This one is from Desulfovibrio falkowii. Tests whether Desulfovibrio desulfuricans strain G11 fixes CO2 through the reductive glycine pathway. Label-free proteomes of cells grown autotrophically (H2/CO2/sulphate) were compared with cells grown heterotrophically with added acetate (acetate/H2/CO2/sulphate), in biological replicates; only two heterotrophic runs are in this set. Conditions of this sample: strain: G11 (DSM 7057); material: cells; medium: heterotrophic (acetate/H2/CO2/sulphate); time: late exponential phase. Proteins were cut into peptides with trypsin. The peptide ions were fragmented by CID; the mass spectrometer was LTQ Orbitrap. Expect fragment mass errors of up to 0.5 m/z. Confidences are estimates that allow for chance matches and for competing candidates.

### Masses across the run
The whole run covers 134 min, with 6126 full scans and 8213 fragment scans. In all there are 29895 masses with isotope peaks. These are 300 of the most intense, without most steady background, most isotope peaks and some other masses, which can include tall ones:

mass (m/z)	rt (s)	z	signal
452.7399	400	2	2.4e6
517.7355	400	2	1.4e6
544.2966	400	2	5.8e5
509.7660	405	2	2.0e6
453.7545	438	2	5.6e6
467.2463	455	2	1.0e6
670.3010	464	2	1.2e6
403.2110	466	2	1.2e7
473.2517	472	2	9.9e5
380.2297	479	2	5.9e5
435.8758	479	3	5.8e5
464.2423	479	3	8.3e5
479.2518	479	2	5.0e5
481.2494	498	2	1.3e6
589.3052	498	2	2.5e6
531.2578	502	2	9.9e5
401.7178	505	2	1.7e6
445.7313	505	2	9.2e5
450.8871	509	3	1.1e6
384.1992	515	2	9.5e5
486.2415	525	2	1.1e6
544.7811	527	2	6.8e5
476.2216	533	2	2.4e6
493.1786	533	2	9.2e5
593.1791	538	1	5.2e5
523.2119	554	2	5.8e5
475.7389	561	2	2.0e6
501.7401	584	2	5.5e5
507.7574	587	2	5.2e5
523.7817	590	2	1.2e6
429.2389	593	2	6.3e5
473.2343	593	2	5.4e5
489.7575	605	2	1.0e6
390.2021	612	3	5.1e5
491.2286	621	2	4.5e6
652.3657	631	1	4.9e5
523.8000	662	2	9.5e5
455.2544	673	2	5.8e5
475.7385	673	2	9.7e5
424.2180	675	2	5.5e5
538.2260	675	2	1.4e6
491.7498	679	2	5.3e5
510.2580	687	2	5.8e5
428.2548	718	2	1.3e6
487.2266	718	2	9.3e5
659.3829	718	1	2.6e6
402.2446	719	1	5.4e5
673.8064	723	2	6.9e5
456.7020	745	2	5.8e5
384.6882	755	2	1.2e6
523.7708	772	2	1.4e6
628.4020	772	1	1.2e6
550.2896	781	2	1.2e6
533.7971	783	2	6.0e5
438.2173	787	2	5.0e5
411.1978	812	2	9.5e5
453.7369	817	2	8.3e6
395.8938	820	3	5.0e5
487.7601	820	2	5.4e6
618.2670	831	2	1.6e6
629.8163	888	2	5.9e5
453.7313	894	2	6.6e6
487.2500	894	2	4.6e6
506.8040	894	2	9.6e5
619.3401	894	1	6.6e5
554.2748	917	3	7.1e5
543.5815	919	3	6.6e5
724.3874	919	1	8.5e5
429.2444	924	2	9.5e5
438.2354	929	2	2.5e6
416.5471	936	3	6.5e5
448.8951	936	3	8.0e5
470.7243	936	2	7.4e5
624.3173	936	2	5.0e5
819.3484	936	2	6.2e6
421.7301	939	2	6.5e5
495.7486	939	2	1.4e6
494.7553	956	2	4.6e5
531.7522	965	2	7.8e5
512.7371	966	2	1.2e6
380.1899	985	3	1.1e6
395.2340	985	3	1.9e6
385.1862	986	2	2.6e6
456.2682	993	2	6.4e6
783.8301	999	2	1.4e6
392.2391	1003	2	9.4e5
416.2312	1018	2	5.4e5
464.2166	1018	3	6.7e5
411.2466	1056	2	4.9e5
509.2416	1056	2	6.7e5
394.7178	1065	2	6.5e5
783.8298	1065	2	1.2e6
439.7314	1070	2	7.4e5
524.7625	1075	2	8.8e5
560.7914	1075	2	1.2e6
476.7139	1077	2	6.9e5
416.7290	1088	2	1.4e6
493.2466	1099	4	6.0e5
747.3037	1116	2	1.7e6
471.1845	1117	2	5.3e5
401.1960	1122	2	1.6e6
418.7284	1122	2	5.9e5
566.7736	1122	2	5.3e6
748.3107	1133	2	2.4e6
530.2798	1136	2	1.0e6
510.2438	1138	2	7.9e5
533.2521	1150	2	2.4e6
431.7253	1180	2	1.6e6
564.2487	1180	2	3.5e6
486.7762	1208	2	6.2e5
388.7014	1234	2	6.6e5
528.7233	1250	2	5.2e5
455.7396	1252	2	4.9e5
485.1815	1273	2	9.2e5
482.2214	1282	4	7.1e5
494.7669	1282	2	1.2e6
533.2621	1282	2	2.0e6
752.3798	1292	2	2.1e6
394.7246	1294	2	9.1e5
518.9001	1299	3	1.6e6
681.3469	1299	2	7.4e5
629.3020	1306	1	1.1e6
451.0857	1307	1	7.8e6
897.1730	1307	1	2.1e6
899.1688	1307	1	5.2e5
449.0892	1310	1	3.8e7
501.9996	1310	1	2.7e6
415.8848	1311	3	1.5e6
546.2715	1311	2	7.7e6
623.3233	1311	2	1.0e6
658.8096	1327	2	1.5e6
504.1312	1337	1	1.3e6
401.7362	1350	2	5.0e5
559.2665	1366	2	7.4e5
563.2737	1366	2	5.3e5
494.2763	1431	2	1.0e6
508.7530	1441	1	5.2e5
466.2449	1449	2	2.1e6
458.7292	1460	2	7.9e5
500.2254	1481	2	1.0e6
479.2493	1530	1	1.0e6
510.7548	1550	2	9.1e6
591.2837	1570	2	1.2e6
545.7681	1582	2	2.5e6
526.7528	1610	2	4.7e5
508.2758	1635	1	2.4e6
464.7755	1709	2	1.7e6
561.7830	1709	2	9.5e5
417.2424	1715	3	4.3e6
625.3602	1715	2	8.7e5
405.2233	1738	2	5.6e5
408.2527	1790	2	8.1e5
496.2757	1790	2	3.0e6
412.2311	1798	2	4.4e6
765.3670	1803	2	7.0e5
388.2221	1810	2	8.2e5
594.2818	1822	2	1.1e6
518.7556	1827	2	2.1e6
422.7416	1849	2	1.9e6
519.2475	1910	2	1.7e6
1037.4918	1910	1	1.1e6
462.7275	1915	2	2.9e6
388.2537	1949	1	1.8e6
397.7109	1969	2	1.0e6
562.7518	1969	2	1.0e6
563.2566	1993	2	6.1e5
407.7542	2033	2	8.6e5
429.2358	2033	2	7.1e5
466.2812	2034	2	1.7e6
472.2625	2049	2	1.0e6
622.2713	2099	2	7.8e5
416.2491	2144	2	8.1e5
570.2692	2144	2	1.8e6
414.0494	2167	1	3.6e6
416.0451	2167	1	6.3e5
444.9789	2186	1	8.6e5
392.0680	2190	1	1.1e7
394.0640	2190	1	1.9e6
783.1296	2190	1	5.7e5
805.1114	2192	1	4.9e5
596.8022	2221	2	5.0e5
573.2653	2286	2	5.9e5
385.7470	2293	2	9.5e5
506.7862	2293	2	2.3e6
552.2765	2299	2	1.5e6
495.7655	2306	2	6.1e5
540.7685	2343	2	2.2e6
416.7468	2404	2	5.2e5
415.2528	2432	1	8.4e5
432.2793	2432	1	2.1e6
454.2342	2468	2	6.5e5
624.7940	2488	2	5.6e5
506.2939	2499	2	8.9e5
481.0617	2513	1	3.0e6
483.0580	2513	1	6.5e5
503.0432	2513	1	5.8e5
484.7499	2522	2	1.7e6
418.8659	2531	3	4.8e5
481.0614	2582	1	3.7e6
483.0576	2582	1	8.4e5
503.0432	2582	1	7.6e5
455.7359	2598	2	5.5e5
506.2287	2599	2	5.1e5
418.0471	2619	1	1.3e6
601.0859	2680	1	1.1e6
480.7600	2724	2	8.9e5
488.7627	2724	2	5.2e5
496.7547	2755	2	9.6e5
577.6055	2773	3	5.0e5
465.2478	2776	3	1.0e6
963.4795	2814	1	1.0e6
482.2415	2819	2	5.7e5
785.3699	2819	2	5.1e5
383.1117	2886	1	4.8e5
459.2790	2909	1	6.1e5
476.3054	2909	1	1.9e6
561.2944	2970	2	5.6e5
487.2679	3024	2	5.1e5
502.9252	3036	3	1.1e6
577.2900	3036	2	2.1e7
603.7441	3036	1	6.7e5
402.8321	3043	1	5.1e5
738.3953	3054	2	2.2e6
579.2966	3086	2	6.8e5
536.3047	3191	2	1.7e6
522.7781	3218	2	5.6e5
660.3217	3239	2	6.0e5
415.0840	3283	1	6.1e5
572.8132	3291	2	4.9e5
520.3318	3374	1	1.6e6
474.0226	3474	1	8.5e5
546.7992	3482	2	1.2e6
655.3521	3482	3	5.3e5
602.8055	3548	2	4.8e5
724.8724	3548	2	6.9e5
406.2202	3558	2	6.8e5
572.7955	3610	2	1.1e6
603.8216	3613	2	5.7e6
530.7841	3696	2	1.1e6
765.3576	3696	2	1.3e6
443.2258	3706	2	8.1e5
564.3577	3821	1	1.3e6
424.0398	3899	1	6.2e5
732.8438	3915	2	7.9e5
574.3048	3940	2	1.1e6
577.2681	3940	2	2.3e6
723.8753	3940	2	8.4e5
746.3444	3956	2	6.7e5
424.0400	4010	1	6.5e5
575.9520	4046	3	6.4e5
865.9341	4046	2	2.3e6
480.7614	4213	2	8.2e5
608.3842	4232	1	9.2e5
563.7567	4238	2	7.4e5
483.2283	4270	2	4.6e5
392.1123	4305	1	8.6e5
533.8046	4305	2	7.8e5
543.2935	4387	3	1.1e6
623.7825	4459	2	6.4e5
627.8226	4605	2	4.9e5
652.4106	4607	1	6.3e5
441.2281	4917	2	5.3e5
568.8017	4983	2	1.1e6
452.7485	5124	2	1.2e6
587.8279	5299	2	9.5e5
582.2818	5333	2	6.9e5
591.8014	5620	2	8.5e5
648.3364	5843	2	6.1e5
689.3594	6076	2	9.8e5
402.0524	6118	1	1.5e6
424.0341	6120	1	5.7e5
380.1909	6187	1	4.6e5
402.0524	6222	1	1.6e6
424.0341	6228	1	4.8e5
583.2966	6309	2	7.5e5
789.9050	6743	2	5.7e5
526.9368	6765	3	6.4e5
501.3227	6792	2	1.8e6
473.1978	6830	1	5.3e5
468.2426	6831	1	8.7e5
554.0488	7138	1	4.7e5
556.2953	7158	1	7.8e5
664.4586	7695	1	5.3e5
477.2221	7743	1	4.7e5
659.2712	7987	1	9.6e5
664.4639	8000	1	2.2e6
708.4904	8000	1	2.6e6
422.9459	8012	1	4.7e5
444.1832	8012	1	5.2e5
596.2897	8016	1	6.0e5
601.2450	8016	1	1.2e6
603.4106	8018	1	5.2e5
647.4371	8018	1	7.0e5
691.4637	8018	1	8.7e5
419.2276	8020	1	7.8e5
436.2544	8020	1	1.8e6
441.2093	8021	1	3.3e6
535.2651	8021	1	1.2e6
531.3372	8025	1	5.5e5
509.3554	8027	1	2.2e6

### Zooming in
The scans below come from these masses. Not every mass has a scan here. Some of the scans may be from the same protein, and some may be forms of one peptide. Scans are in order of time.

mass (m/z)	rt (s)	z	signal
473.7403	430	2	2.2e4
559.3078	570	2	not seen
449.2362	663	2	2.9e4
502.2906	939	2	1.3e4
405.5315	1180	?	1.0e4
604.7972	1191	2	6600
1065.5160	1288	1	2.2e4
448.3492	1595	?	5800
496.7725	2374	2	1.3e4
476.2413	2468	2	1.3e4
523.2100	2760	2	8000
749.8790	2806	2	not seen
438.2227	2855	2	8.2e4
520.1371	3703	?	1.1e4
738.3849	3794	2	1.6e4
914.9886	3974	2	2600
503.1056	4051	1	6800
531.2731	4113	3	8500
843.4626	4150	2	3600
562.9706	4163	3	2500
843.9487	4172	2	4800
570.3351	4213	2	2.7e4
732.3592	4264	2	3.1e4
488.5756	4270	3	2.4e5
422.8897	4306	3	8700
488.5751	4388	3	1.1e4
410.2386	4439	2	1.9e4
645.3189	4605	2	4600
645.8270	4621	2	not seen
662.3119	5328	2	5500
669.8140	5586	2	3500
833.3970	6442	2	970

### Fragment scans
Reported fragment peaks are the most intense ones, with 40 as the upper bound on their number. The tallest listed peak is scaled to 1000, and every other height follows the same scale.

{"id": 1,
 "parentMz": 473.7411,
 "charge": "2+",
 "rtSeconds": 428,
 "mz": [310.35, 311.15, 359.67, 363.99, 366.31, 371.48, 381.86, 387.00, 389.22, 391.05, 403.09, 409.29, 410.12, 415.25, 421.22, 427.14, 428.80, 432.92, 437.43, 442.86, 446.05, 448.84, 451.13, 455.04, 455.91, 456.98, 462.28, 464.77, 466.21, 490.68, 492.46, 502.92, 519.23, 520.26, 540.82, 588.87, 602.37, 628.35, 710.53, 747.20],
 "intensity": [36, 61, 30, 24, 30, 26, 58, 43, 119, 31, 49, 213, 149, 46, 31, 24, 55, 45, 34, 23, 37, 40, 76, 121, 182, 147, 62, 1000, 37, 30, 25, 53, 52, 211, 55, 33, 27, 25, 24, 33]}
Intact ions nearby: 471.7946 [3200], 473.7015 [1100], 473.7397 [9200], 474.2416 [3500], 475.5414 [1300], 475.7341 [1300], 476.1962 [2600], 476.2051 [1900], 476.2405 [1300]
Candidates, best first:
1. QAQVMQNK (firm, 98%)
Source protein: Nucleoid-associated protein Defa_00400 (Defa_00400, A0ABQ0E4I6)
Explained peaks: 464.77 precursor-H2O 2+; 409.29 b4-H2O; 520.26 y4; 389.22 y3; 311.15 b3-NH3; 427.14 b4

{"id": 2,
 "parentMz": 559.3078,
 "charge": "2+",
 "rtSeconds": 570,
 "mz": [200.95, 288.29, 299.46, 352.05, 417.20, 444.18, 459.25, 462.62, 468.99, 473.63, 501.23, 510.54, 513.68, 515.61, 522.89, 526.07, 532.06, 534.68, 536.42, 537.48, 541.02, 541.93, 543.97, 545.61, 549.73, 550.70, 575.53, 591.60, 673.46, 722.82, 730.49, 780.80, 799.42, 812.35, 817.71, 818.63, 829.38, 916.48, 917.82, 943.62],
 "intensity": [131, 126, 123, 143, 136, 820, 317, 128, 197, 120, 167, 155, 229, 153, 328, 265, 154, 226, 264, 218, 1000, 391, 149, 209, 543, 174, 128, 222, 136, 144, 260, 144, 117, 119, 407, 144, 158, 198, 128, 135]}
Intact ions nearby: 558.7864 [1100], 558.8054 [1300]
Candidates, best first:
1. AEVSGKQELR via the M+1 peak (firm, 99%)
Source protein: Nucleoid-associated protein Defa_00400 (Defa_00400, A0ABQ0E4I6)
Explained peaks: 444.18 b5; 549.73 precursor-H2O 2+; 817.71 y7; 459.25 y8 2+; 730.49 y6; 916.48 y8; 829.38 b8; 818.63 y7 isotope; 417.20 y3; 673.46 y5; 200.95 b2; 288.29 y2; 812.35 b8-NH3; 799.42 y7-H2O

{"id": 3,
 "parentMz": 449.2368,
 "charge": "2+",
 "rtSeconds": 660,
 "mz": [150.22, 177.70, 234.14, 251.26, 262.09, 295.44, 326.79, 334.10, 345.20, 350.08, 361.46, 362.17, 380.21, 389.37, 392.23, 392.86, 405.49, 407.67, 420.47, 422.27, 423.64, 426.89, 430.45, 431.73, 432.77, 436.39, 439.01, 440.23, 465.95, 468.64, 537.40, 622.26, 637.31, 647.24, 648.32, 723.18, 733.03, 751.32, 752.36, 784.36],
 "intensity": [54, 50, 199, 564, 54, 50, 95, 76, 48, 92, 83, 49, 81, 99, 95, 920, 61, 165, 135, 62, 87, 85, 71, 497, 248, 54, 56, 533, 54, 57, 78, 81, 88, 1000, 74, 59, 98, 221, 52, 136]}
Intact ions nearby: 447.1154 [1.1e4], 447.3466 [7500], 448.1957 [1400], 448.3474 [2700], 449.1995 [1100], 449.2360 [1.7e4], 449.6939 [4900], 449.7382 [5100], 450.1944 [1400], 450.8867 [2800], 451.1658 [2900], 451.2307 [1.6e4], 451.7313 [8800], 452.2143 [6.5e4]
Candidates, best first:
1. LHEEIEK (firm, 99%)
Source protein: Bacteriocin-type signal sequence (Defa_13800, A0ABQ0E872)
Explained peaks: 647.24 y5; 392.86 y6 2+; 251.26 b2; 440.23 precursor-H2O 2+; 751.32 b6; 234.14 b2-NH3; 784.36 y6; 389.37 y3; 622.26 b5; 380.21 b3; 648.32 y5 isotope; 752.36 b6 isotope; 362.17 b3-H2O

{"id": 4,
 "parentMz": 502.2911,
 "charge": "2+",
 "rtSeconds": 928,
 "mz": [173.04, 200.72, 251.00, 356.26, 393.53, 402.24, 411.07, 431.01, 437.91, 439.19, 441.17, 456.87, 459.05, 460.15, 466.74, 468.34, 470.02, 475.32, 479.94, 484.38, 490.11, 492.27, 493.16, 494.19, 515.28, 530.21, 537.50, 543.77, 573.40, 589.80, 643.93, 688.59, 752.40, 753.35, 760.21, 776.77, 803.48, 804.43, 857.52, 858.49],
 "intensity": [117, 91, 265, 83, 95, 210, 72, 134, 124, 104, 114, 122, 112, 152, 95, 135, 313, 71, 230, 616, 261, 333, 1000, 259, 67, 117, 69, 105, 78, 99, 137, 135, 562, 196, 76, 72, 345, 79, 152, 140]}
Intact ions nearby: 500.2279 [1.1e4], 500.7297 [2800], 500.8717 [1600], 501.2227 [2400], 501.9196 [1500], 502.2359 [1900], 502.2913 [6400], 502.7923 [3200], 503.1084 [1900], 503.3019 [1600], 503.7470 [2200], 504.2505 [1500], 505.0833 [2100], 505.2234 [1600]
Candidates, best first:
1. SLDDLKGKK (good, 90%)
Source protein: Basic amino acid ABC transporter substrate-binding protein (Defa_19480, A0ABQ0E9M1)
Explained peaks: 493.16 precursor-H2O 2+; 803.48 y7; 402.24 y7 2+; 460.15 y4; 857.52 b8; 688.59 y6; 431.01 b4; 173.04 a2; 459.05 y8 2+; 804.43 y7 isotope; 573.40 y5

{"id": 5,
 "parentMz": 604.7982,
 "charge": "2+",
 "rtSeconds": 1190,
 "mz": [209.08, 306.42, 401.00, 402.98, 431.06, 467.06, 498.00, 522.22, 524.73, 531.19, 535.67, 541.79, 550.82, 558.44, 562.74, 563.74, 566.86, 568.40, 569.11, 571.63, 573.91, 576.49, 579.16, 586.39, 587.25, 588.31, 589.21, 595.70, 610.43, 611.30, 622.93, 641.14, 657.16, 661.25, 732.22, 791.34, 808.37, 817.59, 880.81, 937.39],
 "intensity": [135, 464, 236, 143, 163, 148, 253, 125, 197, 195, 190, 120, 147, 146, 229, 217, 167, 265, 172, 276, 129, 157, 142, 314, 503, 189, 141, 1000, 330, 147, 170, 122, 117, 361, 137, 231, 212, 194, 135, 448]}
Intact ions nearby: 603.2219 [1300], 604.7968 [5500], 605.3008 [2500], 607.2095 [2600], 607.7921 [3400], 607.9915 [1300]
Candidates, best first:
1. TGLENYQQQK (good, 90%)
Source protein: DNA gyrase subunit A (gyrA, A0ABQ0EBP9)
Explained peaks: 595.70 precursor-H2O 2+; 937.39 y7; 661.25 b6-NH3; 401.00 b4; 791.34 y6-NH3; 808.37 y6; 531.19 y4; 402.98 y3

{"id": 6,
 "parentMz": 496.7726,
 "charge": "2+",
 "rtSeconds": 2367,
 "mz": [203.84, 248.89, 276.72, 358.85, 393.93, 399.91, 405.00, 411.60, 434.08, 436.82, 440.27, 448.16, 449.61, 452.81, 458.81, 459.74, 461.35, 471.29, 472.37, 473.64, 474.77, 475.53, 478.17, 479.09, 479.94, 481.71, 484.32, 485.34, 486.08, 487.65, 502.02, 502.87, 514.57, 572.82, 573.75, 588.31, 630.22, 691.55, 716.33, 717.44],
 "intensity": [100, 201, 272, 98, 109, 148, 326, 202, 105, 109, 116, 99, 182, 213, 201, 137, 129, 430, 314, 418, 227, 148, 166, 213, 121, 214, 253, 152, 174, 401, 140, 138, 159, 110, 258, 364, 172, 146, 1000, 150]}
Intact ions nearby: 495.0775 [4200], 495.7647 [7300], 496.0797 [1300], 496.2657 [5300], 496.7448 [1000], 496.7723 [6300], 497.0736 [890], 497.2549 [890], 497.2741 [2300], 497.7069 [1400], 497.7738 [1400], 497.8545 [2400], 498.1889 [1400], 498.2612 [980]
Candidates, best first:
1. LYQLEAAGK (firm, 98%)
Source protein: Adenosylhomocysteinase (ahcY, A0ABQ0EBP6)
Explained peaks: 716.33 y7; 487.65 precursor-H2O 2+; 588.31 y6; 405.00 b3; 630.22 b5-NH3; 717.44 y7 isotope; 440.27 y8 2+; 203.84 y2; 358.85 y7 2+

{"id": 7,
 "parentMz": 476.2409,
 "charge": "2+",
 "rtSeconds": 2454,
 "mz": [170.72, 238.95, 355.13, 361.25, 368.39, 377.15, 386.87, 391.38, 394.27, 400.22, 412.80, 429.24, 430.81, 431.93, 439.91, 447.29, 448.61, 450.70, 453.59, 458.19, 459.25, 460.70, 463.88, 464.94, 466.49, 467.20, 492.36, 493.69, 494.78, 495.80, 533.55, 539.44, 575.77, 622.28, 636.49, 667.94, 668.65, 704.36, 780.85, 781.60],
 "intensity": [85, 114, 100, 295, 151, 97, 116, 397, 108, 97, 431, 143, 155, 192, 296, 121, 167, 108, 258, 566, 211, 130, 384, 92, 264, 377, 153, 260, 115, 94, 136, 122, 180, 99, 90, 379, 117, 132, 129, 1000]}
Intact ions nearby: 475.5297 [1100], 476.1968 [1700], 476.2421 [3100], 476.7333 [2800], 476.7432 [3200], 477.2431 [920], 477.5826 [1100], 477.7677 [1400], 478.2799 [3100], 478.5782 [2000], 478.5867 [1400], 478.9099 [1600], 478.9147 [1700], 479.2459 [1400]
Candidates, best first:
1. GILEYNDK (good, 95%)
Source protein: Glyceraldehyde-3-phosphate dehydrogenase (gap_1, A0ABQ0EB85)
Explained peaks: 781.60 y6; 391.38 y6 2+; 667.94 y5; 467.20 precursor-H2O 2+

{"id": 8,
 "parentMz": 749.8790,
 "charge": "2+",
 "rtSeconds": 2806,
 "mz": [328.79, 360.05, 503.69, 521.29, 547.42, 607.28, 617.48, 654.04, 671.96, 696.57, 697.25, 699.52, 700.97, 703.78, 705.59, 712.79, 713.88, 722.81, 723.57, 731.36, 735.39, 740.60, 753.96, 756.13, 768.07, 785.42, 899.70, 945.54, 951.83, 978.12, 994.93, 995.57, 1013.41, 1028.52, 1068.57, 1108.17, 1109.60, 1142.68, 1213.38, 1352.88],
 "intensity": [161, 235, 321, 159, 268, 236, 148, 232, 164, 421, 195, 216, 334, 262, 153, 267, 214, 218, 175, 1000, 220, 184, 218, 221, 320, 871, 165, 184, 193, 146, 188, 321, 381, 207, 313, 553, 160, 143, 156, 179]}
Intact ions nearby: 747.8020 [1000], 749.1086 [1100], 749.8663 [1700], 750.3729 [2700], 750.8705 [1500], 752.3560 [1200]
Candidates, best first:
1. GVEAENNPAILDEK (good, 90%)
Source protein: Adenosylhomocysteinase (ahcY, A0ABQ0EBP6)
Explained peaks: 785.42 y7; 1108.17 b11; 1013.41 y9; 995.57 b10; 607.28 y11 2+; 697.25 b7-NH3; 740.60 precursor-H2O 2+; 671.96 y12 2+; 1213.38 y11; 617.48 y5; 1142.68 y10

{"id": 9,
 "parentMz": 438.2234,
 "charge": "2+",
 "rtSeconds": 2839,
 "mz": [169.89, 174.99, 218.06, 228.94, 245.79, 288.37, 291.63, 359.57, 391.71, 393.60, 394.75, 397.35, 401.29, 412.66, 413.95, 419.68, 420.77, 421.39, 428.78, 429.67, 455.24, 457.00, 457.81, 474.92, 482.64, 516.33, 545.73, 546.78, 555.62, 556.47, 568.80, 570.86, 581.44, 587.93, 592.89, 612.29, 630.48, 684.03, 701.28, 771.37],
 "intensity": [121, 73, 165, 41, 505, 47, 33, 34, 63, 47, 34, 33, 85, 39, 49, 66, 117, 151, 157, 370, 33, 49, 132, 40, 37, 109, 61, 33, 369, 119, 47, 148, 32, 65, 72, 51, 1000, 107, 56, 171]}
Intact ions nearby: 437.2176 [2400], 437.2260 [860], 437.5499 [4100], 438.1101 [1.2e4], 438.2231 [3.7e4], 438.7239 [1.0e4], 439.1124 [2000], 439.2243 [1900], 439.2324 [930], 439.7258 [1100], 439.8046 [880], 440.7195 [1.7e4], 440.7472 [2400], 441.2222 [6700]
Candidates, best first:
1. NMNDILR (firm, 99%)
Source protein: Nucleoid-associated protein Defa_00400 (Defa_00400, A0ABQ0E4I6)
Explained peaks: 630.48 y5; 245.79 b2; 218.06 a2; 516.33 y4; 401.29 y3; 174.99 y1; 701.28 b6; 612.29 y5-H2O; 457.00 b4-H2O; 228.94 b2-NH3; 474.92 b4

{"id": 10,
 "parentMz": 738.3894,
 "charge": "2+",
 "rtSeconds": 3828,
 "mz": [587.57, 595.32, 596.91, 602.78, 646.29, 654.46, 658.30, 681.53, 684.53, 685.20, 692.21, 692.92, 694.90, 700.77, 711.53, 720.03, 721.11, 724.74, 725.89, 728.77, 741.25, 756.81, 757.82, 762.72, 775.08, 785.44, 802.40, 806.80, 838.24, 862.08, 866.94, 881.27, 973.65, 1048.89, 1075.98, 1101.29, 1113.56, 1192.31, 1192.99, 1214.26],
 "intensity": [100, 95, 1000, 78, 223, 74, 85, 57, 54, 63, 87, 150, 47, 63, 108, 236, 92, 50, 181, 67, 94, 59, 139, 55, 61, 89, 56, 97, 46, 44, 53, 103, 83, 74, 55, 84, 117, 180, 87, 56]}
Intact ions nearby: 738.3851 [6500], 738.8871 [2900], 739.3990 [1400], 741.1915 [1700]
Candidates, best first:
1. IAVPTLSGTGSETSR (good, 90%)
Source protein: Iron-containing alcohol dehydrogenase family protein (Defa_29490, A0ABQ0ECU2)
Explained peaks: 596.91 y12 2+; 646.29 y13 2+; 1192.31 y12; 1113.56 b12; 881.27 y9; 595.32 b6; 654.46 a7

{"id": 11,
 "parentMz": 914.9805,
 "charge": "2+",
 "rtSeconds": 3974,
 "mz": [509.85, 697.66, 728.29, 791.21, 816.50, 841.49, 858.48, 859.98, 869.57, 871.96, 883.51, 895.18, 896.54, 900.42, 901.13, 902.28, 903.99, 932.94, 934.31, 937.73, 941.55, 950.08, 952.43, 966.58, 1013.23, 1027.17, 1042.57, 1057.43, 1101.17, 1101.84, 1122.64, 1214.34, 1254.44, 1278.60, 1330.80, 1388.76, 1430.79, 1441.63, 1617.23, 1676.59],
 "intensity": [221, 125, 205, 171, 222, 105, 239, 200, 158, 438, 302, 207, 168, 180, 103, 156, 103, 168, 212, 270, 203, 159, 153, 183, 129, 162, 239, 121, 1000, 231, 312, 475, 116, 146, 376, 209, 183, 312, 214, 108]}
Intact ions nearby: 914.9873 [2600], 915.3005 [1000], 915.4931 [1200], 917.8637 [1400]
Candidates, best first:
1. AAAC(pam)NIIPTSTGAAQAVAK (tentative, 60%)
2. something else (tentative, 40%)
Source protein: Glyceraldehyde-3-phosphate dehydrogenase (gap_1, A0ABQ0EB85), if the peptide is right
Explained peaks: 1101.17 y12; 1214.34 y13; 1441.63 y15 or b15; 816.50 y9; 728.29 b7; 1013.23 b10

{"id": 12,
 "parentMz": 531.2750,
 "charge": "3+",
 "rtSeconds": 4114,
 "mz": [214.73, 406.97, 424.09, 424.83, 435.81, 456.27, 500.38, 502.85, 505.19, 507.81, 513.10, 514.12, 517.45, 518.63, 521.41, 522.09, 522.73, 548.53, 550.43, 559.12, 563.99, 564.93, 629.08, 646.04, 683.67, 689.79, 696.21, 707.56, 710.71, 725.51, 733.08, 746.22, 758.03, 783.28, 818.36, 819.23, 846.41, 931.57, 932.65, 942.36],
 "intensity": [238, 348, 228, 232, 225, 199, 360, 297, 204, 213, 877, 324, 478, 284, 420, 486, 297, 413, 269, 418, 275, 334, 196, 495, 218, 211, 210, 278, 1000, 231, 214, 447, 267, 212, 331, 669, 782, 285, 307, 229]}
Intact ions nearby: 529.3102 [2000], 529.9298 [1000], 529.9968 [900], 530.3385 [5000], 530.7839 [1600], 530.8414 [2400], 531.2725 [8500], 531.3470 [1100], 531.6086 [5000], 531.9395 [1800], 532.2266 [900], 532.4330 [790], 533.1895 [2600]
Candidates, best first:
1. TAEKEYYGFTVRK (firm, 99%)
Source protein: Basic amino acid ABC transporter substrate-binding protein (Defa_19480, A0ABQ0E9M1)
Explained peaks: 710.71 y11 2+; 646.04 y10 2+; 517.45 y8 2+; 746.22 y12 2+; 559.12 b5; 942.36 b8; 435.81 y7 2+

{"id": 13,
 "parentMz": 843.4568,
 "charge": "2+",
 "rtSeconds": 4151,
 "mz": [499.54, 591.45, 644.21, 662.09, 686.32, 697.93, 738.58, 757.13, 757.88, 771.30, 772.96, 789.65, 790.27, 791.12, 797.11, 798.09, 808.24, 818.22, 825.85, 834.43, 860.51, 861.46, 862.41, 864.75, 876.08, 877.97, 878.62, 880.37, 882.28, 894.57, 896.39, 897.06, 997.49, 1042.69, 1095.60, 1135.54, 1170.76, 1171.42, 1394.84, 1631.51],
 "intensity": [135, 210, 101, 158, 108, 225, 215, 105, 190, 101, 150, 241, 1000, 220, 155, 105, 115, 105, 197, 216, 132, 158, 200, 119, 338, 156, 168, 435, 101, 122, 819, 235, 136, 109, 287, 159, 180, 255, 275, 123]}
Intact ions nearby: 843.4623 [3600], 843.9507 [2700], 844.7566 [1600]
Candidates, best first:
1. YQAEVAQPGLIGVQGR (good, 90%)
Source protein: Beta sliding clamp (dnaN, A0ABQ0ECB4)
Explained peaks: 790.27 b7; 896.39 y9; 1095.60 y11; 1394.84 y14; 697.93 y14 2+; 791.12 b7 isotope; 834.43 precursor-H2O 2+; 591.45 b5; 1170.76 b11; 644.21 b6-H2O

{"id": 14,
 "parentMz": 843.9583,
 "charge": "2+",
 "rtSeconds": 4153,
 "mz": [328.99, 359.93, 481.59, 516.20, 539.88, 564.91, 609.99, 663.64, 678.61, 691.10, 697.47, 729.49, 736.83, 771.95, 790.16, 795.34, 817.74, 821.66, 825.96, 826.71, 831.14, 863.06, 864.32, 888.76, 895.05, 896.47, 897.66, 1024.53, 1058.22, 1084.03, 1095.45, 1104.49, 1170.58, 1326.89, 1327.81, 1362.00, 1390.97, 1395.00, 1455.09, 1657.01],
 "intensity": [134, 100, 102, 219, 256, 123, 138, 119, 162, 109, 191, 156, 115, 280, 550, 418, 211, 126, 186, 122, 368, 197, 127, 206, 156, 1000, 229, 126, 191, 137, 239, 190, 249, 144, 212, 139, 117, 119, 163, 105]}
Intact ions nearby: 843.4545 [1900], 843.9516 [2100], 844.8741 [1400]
Candidates, best first:
1. YQAEVAQPGLIGVQGR via the M+1 peak (good, 85%)
2. something else (speculative, 15%)
Source protein: Beta sliding clamp (dnaN, A0ABQ0ECB4)
Explained peaks: 896.47 y9; 790.16 b7; 1170.58 b11; 1095.45 y11; 897.66 y9 isotope; 516.20 y5; 1326.89 b13; 1024.53 y10; 359.93 y3

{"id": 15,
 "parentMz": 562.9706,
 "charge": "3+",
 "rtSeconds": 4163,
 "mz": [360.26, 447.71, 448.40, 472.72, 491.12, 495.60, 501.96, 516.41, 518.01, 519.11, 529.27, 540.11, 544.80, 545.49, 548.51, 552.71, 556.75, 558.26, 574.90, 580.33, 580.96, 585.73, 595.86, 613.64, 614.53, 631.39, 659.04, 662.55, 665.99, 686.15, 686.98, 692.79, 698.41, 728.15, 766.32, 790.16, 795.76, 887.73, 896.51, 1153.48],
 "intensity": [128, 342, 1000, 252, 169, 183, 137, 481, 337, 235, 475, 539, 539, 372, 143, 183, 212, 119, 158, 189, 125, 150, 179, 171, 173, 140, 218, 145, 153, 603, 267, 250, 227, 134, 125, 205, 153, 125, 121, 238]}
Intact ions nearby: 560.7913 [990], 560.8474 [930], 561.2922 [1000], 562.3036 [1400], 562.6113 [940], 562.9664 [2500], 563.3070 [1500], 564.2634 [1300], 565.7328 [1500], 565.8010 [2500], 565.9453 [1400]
Candidates, best first:
1. YQAEVAQPGLIGVQGR via the M+1 peak (good, 85%)
2. something else (speculative, 15%)
Source protein: Beta sliding clamp (dnaN, A0ABQ0ECB4)
Explained peaks: 516.41 y5; 529.27 b10 2+; 472.72 b9 2+; 556.75 precursor-H2O 3+; 614.53 b12 2+; 585.73 b11 2+; 662.55 y13 2+; 548.51 y11 2+; 728.15 b14 2+; 360.26 y3; 896.51 y9

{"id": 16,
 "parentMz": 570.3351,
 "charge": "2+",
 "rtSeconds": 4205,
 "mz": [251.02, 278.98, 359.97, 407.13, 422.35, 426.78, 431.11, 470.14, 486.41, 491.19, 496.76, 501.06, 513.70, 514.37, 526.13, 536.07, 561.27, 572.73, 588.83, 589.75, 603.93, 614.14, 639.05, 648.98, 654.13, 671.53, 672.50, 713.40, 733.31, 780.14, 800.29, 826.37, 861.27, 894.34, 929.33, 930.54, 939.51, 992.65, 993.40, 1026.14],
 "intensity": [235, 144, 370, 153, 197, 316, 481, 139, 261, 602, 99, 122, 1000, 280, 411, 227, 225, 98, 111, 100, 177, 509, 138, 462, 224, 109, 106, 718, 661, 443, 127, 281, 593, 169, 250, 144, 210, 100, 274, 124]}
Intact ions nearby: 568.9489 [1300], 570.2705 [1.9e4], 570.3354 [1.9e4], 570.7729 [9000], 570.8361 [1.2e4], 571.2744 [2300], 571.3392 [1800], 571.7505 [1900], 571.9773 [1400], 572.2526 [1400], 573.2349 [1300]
Candidates, best first:
1. LPEEGILIQK (firm, 99%)
Source protein: Beta sliding clamp (dnaN, A0ABQ0ECB4)
Explained peaks: 513.70 y9 2+; 614.14 y5; 526.13 b5; 993.40 b9; 929.33 y8; 561.27 precursor-H2O 2+; 639.05 b6; 800.29 y7; 501.06 y4; 671.53 y6

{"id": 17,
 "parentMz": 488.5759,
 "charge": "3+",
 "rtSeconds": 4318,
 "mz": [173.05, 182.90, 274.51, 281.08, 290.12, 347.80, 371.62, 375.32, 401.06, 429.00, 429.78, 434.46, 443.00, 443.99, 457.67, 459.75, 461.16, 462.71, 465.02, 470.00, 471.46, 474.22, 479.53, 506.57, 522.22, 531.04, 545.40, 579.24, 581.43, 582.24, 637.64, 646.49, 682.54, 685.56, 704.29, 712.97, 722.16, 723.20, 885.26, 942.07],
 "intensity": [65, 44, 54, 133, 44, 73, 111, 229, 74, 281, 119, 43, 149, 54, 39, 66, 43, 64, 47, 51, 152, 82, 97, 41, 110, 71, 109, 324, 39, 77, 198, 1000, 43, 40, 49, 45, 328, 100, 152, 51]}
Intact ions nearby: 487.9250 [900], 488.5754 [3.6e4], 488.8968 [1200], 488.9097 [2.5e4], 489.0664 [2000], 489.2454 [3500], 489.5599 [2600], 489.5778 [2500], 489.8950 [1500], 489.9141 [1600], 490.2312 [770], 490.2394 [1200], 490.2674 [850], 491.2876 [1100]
Candidates, best first:
1. TAEKEYYGFTVR (firm, 99%)
Source protein: Basic amino acid ABC transporter substrate-binding protein (Defa_19480, A0ABQ0E9M1)
Explained peaks: 646.49 y10 2+; 722.16 b6; 579.24 y5; 375.32 y3; 637.64 y10-H2O 2+ or y10-NH3 2+; 471.46 b8 2+; 885.26 b7; 443.00 b7 2+; 371.62 y6 2+; 522.22 y4; 545.40 b9 2+; 723.20 b6 isotope; 173.05 b2; 462.71 b8-H2O 2+; 704.29 b6-H2O; 290.12 y5 2+

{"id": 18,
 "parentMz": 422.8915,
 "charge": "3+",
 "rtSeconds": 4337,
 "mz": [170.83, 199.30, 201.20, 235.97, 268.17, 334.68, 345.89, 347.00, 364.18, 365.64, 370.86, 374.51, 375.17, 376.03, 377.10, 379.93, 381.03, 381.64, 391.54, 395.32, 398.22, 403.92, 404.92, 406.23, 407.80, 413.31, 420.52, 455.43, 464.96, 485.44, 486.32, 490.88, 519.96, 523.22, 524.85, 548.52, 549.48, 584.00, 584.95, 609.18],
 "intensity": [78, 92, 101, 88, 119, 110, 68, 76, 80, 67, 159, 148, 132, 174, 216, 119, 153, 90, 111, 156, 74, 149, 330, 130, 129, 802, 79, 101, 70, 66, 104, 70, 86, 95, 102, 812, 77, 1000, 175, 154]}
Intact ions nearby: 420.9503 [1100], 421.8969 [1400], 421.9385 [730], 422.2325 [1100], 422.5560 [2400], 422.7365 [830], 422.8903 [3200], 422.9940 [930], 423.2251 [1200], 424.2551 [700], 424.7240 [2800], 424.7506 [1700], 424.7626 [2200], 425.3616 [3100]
Candidates, best first: unknown

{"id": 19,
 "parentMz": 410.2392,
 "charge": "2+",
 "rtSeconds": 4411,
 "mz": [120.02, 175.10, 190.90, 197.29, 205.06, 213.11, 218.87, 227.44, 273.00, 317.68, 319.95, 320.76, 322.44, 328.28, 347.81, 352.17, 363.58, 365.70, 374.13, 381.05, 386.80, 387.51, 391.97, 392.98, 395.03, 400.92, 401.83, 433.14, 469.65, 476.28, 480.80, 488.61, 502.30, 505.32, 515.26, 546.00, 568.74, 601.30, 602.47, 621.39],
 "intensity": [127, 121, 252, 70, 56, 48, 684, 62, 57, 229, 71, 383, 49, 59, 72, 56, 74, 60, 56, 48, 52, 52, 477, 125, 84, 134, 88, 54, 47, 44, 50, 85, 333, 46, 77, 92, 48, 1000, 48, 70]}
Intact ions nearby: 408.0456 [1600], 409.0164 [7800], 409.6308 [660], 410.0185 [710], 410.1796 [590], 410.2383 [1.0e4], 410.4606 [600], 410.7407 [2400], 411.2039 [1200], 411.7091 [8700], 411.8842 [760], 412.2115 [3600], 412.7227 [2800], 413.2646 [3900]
Candidates, best first:
1. AFVDLVR (good, 95%)
Source protein: Beta sliding clamp (dnaN, A0ABQ0ECB4)
Explained peaks: 601.30 y5; 218.87 b2; 502.30 y4; 190.90 a2; 400.92 precursor-H2O 2+; 120.02 imm(F); 175.10 y1; 546.00 b5; 433.14 b4; 602.47 y5 isotope

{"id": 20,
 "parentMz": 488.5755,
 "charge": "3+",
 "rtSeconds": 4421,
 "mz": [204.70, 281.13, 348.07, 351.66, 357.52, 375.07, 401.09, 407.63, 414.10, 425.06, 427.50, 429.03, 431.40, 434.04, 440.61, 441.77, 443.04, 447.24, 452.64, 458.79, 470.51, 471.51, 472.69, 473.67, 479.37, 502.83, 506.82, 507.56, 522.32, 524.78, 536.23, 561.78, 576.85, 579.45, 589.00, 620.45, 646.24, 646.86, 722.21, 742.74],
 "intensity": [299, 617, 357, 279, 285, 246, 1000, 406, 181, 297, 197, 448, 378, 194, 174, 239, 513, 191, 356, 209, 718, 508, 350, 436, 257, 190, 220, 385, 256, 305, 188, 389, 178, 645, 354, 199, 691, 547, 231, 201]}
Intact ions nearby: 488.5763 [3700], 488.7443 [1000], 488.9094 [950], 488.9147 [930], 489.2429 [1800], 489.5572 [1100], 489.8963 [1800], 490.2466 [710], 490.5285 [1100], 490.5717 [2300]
Same precursor as scan 17, but 2 min later. Recurring here: scan 17's b6, b7 2+, y3, y4, y5 and y10 2+.
Candidates, best first:
1. TAEKEYYGFTVR (good, 90%)
Source protein: Basic amino acid ABC transporter substrate-binding protein (Defa_19480, A0ABQ0E9M1)
Explained peaks: 646.24 y10 2+; 579.45 y5; 443.04 b7 2+; 431.40 y10 3+; 522.32 y4; 375.07 y3; 722.21 b6; 536.23 b9-H2O 2+

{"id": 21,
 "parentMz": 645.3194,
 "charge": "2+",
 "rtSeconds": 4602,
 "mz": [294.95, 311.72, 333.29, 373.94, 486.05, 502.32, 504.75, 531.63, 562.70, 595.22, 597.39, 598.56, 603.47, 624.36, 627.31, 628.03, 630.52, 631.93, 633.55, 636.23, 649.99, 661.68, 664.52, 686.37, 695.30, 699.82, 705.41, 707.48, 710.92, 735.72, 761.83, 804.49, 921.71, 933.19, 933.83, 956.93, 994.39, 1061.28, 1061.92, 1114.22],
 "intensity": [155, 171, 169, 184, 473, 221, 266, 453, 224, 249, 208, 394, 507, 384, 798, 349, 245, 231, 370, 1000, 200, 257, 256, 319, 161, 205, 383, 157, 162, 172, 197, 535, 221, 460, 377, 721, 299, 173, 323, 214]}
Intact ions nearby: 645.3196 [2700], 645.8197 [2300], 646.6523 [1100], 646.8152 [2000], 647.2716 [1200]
Candidates, best first:
1. IDGAEVTVGDWK (firm, 99%)
Source protein: Glyceraldehyde-3-phosphate dehydrogenase (gap_1, A0ABQ0EB85)
Explained peaks: 636.23 precursor-H2O 2+; 804.49 y7; 486.05 b5; 933.19 y8; 531.63 y10 2+; 705.41 y6; 686.37 b7; 333.29 y2

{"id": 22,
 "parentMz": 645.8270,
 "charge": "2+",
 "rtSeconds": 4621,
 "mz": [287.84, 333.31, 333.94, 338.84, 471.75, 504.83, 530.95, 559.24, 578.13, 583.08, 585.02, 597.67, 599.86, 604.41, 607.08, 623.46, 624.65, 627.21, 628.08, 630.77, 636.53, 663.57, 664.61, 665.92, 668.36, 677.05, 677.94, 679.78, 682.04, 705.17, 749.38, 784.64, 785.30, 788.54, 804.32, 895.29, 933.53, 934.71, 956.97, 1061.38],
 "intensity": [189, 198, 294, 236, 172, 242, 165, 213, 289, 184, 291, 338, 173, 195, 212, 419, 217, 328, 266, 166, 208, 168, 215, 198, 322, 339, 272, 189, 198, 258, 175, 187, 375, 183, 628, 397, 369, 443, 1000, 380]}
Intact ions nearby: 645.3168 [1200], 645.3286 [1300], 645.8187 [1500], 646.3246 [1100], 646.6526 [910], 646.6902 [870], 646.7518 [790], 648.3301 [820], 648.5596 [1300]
Candidates, best first:
1. IDGAEVTVGDWK via the M+1 peak (firm, 99%)
Source protein: Glyceraldehyde-3-phosphate dehydrogenase (gap_1, A0ABQ0EB85)
Explained peaks: 804.32 y7; 1061.38 y10; 785.30 b8; 933.53 y8; 585.02 b6; 705.17 y6; 338.84 b4-H2O; 604.41 y5

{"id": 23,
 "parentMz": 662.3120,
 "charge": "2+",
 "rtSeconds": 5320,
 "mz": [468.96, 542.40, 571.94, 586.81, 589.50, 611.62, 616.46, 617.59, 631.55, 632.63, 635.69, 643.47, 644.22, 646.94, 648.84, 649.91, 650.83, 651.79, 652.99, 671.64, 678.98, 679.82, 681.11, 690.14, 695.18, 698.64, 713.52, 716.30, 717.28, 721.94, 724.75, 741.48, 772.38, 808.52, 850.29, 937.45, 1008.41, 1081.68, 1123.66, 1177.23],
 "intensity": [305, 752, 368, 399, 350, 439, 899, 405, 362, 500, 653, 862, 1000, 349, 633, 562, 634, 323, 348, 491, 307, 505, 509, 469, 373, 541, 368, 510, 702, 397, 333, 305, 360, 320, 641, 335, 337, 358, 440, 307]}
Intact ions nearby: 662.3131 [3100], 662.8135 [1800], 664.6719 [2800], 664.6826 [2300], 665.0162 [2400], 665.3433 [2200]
Candidates, best first:
1. AEDYQGWDLVK (firm, 99%)
Source protein: Iron-containing alcohol dehydrogenase family protein (Defa_29490, A0ABQ0ECU2)
Explained peaks: 717.28 y6; 850.29 b7; 1123.66 y9; 1008.41 y8

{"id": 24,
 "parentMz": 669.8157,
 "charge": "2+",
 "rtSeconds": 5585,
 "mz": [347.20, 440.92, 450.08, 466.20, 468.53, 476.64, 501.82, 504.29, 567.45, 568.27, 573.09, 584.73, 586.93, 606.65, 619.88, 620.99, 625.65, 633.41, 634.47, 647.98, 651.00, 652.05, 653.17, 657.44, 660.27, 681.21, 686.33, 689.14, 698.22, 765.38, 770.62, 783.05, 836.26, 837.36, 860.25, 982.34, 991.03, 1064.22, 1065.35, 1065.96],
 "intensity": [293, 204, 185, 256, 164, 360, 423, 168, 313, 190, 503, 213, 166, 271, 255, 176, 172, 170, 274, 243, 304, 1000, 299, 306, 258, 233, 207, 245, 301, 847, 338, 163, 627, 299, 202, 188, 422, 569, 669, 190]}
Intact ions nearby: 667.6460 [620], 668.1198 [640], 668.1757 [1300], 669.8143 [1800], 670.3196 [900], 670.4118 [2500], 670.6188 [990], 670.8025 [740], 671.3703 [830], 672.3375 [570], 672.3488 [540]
Candidates, best first:
1. VC(pam)DLAC(pam)LMAEK via the M+1 peak (firm, 98%)
Source protein: Glyceraldehyde-3-phosphate dehydrogenase (gap_1, A0ABQ0EB85)
Explained peaks: 765.38 y6; 836.26 y7; 1064.22 y9; 573.09 b5; 837.36 y7 isotope; 347.20 y3; 660.27 precursor-H2O 2+; 619.88 y10 2+; 860.25 b7

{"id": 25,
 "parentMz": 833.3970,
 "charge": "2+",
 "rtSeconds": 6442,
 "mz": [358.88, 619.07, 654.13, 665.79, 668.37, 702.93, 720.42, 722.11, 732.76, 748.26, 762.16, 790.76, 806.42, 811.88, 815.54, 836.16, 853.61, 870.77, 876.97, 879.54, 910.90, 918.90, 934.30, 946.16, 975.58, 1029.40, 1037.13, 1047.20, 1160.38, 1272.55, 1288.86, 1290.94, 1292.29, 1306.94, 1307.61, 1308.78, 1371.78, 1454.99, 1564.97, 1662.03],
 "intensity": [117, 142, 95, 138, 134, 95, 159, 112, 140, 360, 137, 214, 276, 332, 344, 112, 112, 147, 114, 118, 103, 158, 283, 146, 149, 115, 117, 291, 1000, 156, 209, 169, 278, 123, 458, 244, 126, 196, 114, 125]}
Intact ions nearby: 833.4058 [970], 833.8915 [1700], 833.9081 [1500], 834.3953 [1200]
Candidates, best first:
1. GADDPDYTVIIMPMK (good, 90%)
Source protein: Beta sliding clamp (dnaN, A0ABQ0ECB4)
Explained peaks: 1160.38 b11; 1307.61 y11; 1047.20 b10; 934.30 b9; 1308.78 y11 isotope; 619.07 y5; 358.88 b4; 1029.40 b10-H2O; 702.93 y12-H2O 2+; 654.13 y11 2+

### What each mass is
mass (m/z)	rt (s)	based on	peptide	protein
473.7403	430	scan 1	QAQVMQNK	Nucleoid-associated protein Defa_00400 (A0ABQ0E4I6)
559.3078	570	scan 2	AEVSGKQELR via the M+1 peak	Nucleoid-associated protein Defa_00400 (A0ABQ0E4I6)
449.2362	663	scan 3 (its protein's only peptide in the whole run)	LHEEIEK	Bacteriocin-type signal sequence (A0ABQ0E872) (rests on one peptide)
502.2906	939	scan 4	SLDDLKGKK	Basic amino acid ABC transporter substrate-binding protein (A0ABQ0E9M1)
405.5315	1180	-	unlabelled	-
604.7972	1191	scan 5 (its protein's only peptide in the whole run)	TGLENYQQQK	gyrA (rests on one peptide)
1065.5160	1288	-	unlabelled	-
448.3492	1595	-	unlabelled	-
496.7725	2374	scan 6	LYQLEAAGK	ahcY
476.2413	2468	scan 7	GILEYNDK	Glyceraldehyde-3-phosphate dehydrogenase (A0ABQ0EB85)
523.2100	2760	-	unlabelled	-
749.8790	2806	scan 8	GVEAENNPAILDEK	ahcY
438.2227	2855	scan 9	NMNDILR	Nucleoid-associated protein Defa_00400 (A0ABQ0E4I6)
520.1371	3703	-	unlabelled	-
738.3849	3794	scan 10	IAVPTLSGTGSETSR	Iron-containing alcohol dehydrogenase family protein (A0ABQ0ECU2)
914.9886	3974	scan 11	AAAC(pam)NIIPTSTGAAQAVAK (uncertain)	Glyceraldehyde-3-phosphate dehydrogenase (A0ABQ0EB85), if the peptide is right
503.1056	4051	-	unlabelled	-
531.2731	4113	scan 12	TAEKEYYGFTVRK	Basic amino acid ABC transporter substrate-binding protein (A0ABQ0E9M1)
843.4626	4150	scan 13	YQAEVAQPGLIGVQGR	dnaN
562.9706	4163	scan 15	YQAEVAQPGLIGVQGR via the M+1 peak	dnaN
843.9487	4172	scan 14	YQAEVAQPGLIGVQGR via the M+1 peak	dnaN
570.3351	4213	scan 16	LPEEGILIQK	dnaN
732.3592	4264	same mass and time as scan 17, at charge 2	TAEKEYYGFTVR	Basic amino acid ABC transporter substrate-binding protein (A0ABQ0E9M1)
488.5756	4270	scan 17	TAEKEYYGFTVR	Basic amino acid ABC transporter substrate-binding protein (A0ABQ0E9M1)
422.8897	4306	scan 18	unlabelled	-
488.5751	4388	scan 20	TAEKEYYGFTVR	Basic amino acid ABC transporter substrate-binding protein (A0ABQ0E9M1)
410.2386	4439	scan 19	AFVDLVR	dnaN
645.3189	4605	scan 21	IDGAEVTVGDWK	Glyceraldehyde-3-phosphate dehydrogenase (A0ABQ0EB85)
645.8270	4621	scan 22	IDGAEVTVGDWK via the M+1 peak	Glyceraldehyde-3-phosphate dehydrogenase (A0ABQ0EB85)
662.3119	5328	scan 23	AEDYQGWDLVK	Iron-containing alcohol dehydrogenase family protein (A0ABQ0ECU2)
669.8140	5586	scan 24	VC(pam)DLAC(pam)LMAEK via the M+1 peak	Glyceraldehyde-3-phosphate dehydrogenase (A0ABQ0EB85)
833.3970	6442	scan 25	GADDPDYTVIIMPMK	dnaN

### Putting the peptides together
- Scans 1, 2 and 9: 3 peptides of Nucleoid-associated protein Defa_00400 (Defa_00400, A0ABQ0E4I6). These scans cover residues 3-17 and 41-50 of its 103 residues.
- Scans 4, 12, 17 and 20: 3 peptides of Basic amino acid ABC transporter substrate-binding protein (Defa_19480, A0ABQ0E9M1). These scans cover residues 123-131 and 201-213 of its 247 residues.
- Scans 6 and 8: 2 peptides of Adenosylhomocysteinase (ahcY, A0ABQ0EBP6). These scans cover residues 148-161 and 206-214 of its 473 residues.
- Scans 7, 21, 22 and 24: 3 peptides of Glyceraldehyde-3-phosphate dehydrogenase (gap_1, A0ABQ0EB85). These scans cover residues 63-74, 274-281 and 326-336 of its 338 residues. Scan 11 may belong here too.
- Scans 10 and 23: 2 peptides of Iron-containing alcohol dehydrogenase family protein (Defa_29490, A0ABQ0ECU2). These scans cover residues 119-129 and 136-150 of its 359 residues.
- Scans 13, 14, 15, 16, 19 and 25: 4 peptides of Beta sliding clamp (dnaN, A0ABQ0ECB4). These scans cover residues 57-79, 192-201 and 358-372 of its 384 residues.